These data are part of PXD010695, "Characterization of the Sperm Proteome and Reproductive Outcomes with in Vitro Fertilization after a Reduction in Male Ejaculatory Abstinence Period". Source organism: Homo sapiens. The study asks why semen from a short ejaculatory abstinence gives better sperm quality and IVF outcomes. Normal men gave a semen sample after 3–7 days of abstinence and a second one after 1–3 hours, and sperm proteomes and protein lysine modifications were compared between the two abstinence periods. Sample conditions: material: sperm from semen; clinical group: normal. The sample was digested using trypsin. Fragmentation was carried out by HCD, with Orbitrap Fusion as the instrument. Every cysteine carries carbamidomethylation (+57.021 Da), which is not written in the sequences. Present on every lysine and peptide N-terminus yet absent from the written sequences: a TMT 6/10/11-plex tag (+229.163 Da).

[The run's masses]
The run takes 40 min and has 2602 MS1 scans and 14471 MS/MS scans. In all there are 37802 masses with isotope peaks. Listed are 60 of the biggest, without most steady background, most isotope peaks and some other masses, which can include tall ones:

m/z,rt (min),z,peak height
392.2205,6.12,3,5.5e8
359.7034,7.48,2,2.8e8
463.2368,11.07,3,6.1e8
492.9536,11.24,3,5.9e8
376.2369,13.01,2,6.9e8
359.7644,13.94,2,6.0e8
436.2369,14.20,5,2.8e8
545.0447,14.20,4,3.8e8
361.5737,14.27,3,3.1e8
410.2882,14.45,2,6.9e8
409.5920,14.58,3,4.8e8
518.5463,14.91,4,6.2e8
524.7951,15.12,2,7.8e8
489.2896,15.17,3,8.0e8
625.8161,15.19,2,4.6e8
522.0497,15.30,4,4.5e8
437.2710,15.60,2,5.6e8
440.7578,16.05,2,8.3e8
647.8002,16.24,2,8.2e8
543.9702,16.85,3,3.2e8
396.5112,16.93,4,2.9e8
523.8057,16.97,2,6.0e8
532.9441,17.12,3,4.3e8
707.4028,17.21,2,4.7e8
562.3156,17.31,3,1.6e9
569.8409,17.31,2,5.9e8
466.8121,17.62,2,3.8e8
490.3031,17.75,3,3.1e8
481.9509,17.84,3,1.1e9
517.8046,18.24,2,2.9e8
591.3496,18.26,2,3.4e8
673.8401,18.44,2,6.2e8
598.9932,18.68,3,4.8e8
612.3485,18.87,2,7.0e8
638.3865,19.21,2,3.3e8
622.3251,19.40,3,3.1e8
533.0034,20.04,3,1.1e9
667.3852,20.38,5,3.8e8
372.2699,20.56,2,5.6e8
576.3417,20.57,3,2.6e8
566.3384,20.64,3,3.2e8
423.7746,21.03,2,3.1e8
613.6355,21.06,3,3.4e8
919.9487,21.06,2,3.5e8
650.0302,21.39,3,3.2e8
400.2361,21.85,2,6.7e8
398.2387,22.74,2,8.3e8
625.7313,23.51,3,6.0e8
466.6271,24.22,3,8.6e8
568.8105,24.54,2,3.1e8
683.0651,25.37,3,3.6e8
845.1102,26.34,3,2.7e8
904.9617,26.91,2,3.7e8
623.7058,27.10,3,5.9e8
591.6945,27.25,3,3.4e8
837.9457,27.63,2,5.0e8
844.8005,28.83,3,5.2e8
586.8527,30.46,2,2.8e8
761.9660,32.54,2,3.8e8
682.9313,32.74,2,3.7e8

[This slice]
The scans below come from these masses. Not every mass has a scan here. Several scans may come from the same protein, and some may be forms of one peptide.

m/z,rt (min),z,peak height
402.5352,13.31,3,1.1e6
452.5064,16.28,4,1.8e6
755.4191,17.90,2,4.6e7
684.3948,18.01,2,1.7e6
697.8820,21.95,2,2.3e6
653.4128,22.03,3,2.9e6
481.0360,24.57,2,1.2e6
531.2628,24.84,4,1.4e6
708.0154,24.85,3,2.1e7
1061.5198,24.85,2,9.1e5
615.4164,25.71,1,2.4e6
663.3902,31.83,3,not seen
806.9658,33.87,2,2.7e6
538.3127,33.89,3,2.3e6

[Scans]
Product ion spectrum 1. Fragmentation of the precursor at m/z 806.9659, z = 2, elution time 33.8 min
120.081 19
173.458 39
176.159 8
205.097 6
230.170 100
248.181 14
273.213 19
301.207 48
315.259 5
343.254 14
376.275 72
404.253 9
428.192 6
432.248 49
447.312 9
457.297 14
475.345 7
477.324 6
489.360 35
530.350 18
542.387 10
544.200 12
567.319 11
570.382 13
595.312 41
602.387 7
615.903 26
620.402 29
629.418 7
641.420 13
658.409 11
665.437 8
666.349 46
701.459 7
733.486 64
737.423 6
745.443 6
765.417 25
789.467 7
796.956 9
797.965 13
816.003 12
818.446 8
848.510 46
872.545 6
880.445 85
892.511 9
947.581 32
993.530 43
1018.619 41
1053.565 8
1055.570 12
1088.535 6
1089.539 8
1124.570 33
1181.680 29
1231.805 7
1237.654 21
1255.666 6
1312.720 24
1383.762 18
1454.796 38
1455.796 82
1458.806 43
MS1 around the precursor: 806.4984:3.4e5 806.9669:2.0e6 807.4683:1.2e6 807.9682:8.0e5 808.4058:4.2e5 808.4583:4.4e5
Top hit: AMYAVDLMLK, 0.99
From: Tubulin--tyrosine ligase-like protein 12 (TTLL12, Q14166)
Peak identities: y1 376.275; y2 489.360; y3 620.402; y4 733.486; y5 848.510; y6 947.581; y7 1018.619; y8 1181.680; y9 1312.720; b1 301.207; b2 432.248; b3 595.312; b4 666.349; b5 765.417; b6 880.445; b7 993.530; b8 1124.570; b9 1237.654; y3-H2O 602.387; a1 273.213; a2 404.253; a3 567.319; a5 737.423; prec-H2O++ 797.965; cleaved tag 230.170

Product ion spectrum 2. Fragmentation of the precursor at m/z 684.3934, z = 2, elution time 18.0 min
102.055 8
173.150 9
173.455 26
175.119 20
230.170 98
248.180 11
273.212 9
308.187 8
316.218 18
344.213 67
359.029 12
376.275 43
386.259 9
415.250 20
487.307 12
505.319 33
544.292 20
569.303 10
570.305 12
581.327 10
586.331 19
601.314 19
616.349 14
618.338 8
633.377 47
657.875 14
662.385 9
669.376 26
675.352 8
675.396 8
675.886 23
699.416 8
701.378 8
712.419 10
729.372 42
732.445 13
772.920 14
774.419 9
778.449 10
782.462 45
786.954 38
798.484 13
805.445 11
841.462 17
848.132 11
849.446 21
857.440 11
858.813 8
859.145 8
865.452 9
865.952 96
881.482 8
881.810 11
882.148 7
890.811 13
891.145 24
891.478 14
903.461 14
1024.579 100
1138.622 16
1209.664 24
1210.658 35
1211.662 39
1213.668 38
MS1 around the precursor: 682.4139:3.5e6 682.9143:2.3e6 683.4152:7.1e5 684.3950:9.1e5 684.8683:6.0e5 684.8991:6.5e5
Top hit: NPEVIPTAAAR, 0.99
From: Sperm annulus positionning complex subunit Chibby3 (CBY3, A6NI87)
Peak identities: y1 175.119; y6 586.331; y7 699.416; y8 798.484; y10 1024.579; b1 344.213; b3 570.305; b4 669.376; b5 782.462; y6-NH3 569.303; a1 316.218; prec-H2O++ 675.396; prec-NH3++ 675.886; immonium E 102.055; cleaved tag 230.170

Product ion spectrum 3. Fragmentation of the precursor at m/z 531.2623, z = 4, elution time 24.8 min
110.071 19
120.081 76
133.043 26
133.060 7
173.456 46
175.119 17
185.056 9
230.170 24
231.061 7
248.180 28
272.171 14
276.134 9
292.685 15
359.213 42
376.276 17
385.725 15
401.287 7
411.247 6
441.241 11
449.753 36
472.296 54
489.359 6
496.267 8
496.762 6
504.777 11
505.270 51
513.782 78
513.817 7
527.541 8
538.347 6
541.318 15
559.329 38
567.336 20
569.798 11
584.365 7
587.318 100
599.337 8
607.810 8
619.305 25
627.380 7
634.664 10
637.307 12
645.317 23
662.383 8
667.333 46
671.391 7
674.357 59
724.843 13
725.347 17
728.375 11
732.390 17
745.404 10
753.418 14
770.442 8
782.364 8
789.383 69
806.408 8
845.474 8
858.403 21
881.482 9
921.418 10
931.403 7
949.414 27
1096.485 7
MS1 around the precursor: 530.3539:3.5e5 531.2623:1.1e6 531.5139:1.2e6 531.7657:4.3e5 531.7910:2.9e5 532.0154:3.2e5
Top hit: ELSDDCFQQWGVRPR, 0.99
From: Lysosomal Pro-X carboxypeptidase (PRCP, P42785)
Peak identities: y1 175.119; y2 272.171; y5 584.365; y5++ 292.685; y6 770.442; y6++ 385.725; y7++ 449.753; y8++ 513.782; y9++ 587.318; y10++ 667.333; y11++ 724.843; y12++ 782.364; b1 359.213; b2 472.296; b3 559.329; b4 674.357; b5 789.383; b6 949.414; b7 1096.485; y3-NH3 411.247; y5-NH3 567.336; y6-NH3 753.418; y7-NH3 881.482; y7-NH3++ 441.241; y8-NH3++ 505.270; b3-H2O 541.318; b6-H2O 931.403; a6 921.418; int DD 231.061; int FQ 276.134; immonium F 120.081; immonium C(cam) 133.043; cleaved tag 230.170; y11++ 13C 725.347

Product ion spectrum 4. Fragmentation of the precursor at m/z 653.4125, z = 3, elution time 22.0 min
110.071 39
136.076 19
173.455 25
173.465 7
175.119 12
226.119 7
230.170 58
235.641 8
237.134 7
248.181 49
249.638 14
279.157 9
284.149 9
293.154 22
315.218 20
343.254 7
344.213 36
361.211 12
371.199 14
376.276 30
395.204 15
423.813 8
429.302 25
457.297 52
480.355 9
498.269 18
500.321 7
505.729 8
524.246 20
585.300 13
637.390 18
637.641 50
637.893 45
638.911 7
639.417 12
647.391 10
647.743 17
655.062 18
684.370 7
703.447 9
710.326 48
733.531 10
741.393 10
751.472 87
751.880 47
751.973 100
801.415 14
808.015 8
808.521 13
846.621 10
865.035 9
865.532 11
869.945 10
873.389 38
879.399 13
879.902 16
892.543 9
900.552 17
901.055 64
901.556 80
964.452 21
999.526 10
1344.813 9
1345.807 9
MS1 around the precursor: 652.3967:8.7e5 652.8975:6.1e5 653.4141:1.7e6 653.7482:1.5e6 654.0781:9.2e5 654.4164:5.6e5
Top hit: NIPQSTEILKK, 0.99
From: Proteasome assembly chaperone 1 (PSMG1, O95456)
Peak identities: y1 376.276; y2 733.531; y3 846.621; y3++ 423.813; y4++ 480.355; y7++ 638.911; y9++ 751.472; y10++ 808.015; b1 344.213; b2 457.297; b7 999.526; a2 429.302; prec-NH3+++ 647.743; cleaved tag 230.170; y9++ 13C 751.973; y10++ 13C 808.521

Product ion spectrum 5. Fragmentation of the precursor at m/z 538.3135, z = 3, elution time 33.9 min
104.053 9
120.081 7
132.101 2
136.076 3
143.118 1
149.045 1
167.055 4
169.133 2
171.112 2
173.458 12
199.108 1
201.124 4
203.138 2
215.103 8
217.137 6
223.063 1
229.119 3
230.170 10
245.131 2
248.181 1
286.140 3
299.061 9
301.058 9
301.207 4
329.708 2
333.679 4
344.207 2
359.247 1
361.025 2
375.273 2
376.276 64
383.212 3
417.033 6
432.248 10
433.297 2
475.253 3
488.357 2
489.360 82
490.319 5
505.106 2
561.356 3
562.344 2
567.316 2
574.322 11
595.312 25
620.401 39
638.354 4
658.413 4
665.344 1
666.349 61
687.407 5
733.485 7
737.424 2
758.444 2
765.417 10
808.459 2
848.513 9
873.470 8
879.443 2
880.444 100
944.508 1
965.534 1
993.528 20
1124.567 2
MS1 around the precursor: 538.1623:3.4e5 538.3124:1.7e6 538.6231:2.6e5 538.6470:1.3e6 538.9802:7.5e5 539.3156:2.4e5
Same neutral mass as scan 1, in a different charge state and at about the same time. Recurring here: that scan's b6, b7, b8, y1, y2, y3, y4 and y5.
Top hit: AMYAVDLMLK, 0.99
From: Tubulin--tyrosine ligase-like protein 12 (TTLL12, Q14166)
Peak identities: y1 376.276; y2 489.360; y3 620.401; y4 733.485; y5 848.513; b1 301.207; b2 432.248; b3 595.312; b4 666.349; b5 765.417; b6 880.444; b7 993.528; b8 1124.567; y1-NH3 359.247; a3 567.316; a4 638.354; a5 737.424; a7 965.534; int AV-CO 143.118; int AV 171.112; int DL-CO 201.124; int VD 215.103; int LM-CO 217.137; int DL 229.119; int LM 245.131; int AVD 286.140; immonium M 104.053; immonium Y 136.076; cleaved tag 230.170

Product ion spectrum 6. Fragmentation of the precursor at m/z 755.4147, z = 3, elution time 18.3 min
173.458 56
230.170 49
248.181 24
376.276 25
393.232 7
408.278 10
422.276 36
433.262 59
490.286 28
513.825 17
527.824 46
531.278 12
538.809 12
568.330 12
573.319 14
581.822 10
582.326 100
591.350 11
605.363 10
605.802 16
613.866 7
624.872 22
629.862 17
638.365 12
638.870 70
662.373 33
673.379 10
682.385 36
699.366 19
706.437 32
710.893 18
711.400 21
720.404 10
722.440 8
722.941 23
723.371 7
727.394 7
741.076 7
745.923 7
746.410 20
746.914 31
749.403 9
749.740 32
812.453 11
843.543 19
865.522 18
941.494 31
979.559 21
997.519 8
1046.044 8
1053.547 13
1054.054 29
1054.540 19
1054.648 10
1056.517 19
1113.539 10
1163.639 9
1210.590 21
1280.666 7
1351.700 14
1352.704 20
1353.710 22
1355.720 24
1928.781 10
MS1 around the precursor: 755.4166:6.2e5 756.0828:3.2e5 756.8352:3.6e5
Top hit: KQQPNPGN[Deamidated]ELCYK, 0.98
From: Tubulin--tyrosine ligase-like protein 12 (TTLL12, Q14166)
Peak identities: y1 376.276; y3 699.366; y4 812.453; y5 941.494; y6 1056.517; y7 1113.539; y8 1210.590; y8++ 605.802; b3 843.543; b3++ 422.276; b5 1054.648; b5++ 527.824; b8++ 662.373; prec-H2O+++ 749.403; prec-NH3+++ 749.740; cleaved tag 230.170

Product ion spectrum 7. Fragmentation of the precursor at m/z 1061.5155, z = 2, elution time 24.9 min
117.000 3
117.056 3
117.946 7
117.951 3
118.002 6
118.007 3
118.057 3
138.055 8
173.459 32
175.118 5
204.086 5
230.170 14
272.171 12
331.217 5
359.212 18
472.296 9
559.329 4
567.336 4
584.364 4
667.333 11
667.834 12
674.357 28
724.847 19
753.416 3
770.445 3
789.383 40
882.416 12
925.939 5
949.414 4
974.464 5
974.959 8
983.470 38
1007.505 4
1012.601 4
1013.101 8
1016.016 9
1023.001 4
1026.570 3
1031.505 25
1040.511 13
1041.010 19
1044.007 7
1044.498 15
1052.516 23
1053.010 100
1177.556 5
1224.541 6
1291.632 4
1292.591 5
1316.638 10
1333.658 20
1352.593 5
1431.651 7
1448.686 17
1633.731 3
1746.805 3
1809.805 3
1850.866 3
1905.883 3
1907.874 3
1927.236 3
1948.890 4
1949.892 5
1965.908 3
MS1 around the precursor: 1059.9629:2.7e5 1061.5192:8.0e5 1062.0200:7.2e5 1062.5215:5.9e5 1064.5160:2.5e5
The same neutral mass as scan 3, at another charge and at about the same time. Shared peaks include that scan's b5, b6, y1, y2, y5, y6, y10++ and y11++.
Top hit: ELSDDCFQQWGVRPR, 0.99
From: Lysosomal Pro-X carboxypeptidase (PRCP, P42785)
Peak identities: y1 175.118; y2 272.171; y5 584.364; y6 770.445; y10 1333.658; y10++ 667.333; y11 1448.686; y11++ 724.847; y14++ 882.416; b1 359.212; b2 472.296; b3 559.329; b4 674.357; b5 789.383; b6 949.414; b8 1224.541; b9 1352.593; b13 1850.866; b13++ 925.939; b14++ 974.464; y5-NH3 567.336; y6-NH3 753.416; y10-NH3 1316.638; y11-NH3 1431.651; y13-NH3 1633.731; y14-NH3 1746.805; a1 331.217; prec-H2O++ 1052.516; prec-NH3++ 1053.010; cleaved tag 230.170; y10++ 13C 667.834; b14++ 13C 974.959

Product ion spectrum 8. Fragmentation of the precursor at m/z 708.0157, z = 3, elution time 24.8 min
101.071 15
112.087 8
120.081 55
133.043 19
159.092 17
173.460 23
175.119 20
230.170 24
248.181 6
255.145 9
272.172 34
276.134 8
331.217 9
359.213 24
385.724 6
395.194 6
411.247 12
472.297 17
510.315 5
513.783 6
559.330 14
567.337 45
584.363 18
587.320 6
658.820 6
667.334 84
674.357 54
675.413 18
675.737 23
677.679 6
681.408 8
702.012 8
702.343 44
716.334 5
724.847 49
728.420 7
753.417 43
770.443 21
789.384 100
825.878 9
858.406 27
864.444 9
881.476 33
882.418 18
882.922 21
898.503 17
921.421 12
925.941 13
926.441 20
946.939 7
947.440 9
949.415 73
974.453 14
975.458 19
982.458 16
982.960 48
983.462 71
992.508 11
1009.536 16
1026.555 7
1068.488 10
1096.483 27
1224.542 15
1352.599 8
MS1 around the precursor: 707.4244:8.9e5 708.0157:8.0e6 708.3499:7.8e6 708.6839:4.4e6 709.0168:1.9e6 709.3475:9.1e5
The same neutral mass as scan 3, in a different charge state and at about the same time. The peaks in common include scan 3's y2, y5, y6, y6++, y8++, y9++, y10++ and y11++.
Top hit: ELSDDCFQQWGVRPR, 0.99
From: Lysosomal Pro-X carboxypeptidase (PRCP, P42785)
Peak identities: y1 175.119; y2 272.172; y5 584.363; y6 770.443; y6++ 385.724; y7 898.503; y8 1026.555; y8++ 513.783; y9++ 587.320; y10++ 667.334; y11++ 724.847; y13++ 825.878; y14++ 882.418; b1 359.213; b2 472.297; b3 559.330; b4 674.357; b5 789.384; b6 949.415; b7 1096.483; b8 1224.542; b9 1352.599; b13++ 925.941; y2-NH3 255.145; y3-NH3 411.247; y4-NH3 510.315; y5-NH3 567.337; y6-NH3 753.417; y7-NH3 881.476; y8-NH3 1009.536; y10-NH3++ 658.820; y11-NH3++ 716.334; a1 331.217; a6 921.421; a7 1068.488; prec-H2O+++ 702.012; prec-NH3+++ 702.343; int FQ 276.134; immonium Q 101.071; immonium R-NH3 112.087; immonium F 120.081; immonium C(cam) 133.043; immonium W 159.092; cleaved tag 230.170; y14++ 13C 882.922; b13++ 13C 926.441

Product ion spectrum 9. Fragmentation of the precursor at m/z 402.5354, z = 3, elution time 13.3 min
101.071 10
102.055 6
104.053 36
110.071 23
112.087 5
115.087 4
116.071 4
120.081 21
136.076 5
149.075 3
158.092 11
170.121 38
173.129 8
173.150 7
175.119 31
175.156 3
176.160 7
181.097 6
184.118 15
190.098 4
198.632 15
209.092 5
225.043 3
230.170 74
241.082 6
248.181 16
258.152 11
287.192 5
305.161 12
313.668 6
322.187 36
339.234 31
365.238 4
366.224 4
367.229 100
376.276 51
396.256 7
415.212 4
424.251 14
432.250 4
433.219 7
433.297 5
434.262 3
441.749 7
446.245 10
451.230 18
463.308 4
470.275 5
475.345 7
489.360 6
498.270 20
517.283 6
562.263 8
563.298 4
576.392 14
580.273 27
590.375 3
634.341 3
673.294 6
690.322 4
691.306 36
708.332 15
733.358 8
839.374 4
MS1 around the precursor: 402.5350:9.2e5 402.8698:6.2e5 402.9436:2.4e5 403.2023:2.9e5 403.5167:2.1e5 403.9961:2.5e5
Top hit: HMQEEFR, 0.99
From: GPI ethanolamine phosphate transferase 3, catalytic subunit (PIGO, Q8TEQ8)
Peak identities: y1 175.119; y2 322.187; y3 451.230; y4 580.273; y5 708.332; y6 839.374; b1 367.229; b1++ 184.118; b2 498.270; b3++ 313.668; y1-NH3 158.092; y2-NH3 305.161; y3-H2O 433.219; y4-H2O 562.263; y5-H2O 690.322; y5-NH3 691.306; a1 339.234; a2 470.275; immonium Q 101.071; immonium E 102.055; immonium M 104.053; immonium H 110.071; immonium R-NH3 112.087; immonium F 120.081; cleaved tag 230.170

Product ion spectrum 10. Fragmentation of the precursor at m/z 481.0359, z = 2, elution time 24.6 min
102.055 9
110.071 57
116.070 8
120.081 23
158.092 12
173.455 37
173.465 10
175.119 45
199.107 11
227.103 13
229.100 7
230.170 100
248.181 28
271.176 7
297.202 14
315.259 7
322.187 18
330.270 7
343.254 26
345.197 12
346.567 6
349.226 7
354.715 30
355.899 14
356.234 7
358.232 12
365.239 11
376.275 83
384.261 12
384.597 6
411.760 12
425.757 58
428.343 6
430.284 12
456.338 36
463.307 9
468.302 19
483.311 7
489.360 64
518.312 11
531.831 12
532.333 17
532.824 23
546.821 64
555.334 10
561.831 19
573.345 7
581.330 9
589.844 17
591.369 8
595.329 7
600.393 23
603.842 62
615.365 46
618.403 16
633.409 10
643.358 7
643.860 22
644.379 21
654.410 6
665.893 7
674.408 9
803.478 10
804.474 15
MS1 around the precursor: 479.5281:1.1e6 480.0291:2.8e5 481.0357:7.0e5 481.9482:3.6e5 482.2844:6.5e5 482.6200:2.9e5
Top hit: unidentified

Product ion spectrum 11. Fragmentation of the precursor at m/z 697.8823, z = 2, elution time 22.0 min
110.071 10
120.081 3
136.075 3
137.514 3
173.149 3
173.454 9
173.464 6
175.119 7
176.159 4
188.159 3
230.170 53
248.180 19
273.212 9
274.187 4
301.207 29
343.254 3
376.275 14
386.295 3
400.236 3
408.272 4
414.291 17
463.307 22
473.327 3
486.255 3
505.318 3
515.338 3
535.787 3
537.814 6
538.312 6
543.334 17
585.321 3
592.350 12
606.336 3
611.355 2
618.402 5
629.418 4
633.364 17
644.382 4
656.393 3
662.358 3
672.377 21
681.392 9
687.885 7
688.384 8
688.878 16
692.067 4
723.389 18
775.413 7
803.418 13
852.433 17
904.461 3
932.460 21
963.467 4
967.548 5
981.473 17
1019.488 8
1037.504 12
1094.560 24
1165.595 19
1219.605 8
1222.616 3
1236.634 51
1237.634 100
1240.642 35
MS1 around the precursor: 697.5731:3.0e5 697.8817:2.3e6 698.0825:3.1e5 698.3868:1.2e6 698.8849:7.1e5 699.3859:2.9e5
Top hit: ALEEMESK, 0.99
From: E3 ubiquitin-protein ligase RNF14 (RNF14, Q9UBS8)
Peak identities: y1 376.275; y2 463.307; y3 592.350; y4 723.389; y5 852.433; y6 981.473; y7 1094.560; b1 301.207; b2 414.291; b3 543.334; b4 672.377; b5 803.418; b6 932.460; b7 1019.488; y6-H2O 963.467; a1 273.212; a2 386.295; a3 515.338; a4 644.382; a6 904.461; prec-H2O++ 688.878; cleaved tag 230.170

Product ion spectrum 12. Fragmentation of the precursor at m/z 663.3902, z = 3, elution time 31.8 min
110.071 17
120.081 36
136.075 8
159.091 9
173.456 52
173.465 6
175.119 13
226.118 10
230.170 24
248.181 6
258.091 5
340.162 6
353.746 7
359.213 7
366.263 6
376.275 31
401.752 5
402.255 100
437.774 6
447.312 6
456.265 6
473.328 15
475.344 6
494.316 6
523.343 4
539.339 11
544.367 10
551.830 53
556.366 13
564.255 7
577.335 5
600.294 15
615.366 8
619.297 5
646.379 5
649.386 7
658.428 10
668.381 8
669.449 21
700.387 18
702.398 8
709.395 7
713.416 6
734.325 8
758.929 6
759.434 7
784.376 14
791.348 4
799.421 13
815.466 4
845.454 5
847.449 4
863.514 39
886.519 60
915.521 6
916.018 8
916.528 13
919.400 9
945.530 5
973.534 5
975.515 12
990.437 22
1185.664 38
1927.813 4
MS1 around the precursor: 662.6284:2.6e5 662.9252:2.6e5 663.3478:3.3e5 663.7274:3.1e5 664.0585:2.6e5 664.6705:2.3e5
Top hit: TKN[Deamidated]ALDPMSVLLAR, 0.99
From: Lysosomal Pro-X carboxypeptidase (PRCP, P42785)
Peak identities: y1 175.119; y6 658.428; y8 886.519; y11 1185.664; b3++ 402.255; b4++ 437.774; b5++ 494.316; b6++ 551.830; b9++ 709.395; b10++ 758.929; b11++ 815.466; b9-H2O++ 700.387; cleaved tag 230.170; b10++ 13C 759.434

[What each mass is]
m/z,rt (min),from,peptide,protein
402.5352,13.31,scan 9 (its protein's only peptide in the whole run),HMQEEFR,PIGO (rests on one peptide)
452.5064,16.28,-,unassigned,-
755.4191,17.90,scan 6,KQQPNPGN[Deamidated]ELCYK,TTLL12
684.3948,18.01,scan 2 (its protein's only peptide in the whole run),NPEVIPTAAAR,CBY3 (rests on one peptide)
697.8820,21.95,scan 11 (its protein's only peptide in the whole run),ALEEMESK,RNF14 (rests on one peptide)
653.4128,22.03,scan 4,NIPQSTEILKK,PSMG1
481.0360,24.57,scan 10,unassigned,-
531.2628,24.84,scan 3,ELSDDCFQQWGVRPR,PRCP
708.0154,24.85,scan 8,ELSDDCFQQWGVRPR,PRCP
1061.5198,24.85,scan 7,ELSDDCFQQWGVRPR,PRCP
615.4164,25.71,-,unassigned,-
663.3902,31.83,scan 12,TKN[Deamidated]ALDPMSVLLAR,PRCP
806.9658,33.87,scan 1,AMYAVDLMLK,TTLL12
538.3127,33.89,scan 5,AMYAVDLMLK,TTLL12

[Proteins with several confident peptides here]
- Scans 1, 5 and 6: 2 peptides of Tubulin--tyrosine ligase-like protein 12 (TTLL12, Q14166). These scans cover residues 88-100 and 579-588 of its 644 residues.
- Scans 3, 7, 8 and 12: 2 peptides of Lysosomal Pro-X carboxypeptidase (PRCP, P42785). These scans cover residues 389-403 and 461-474 of its 496 residues.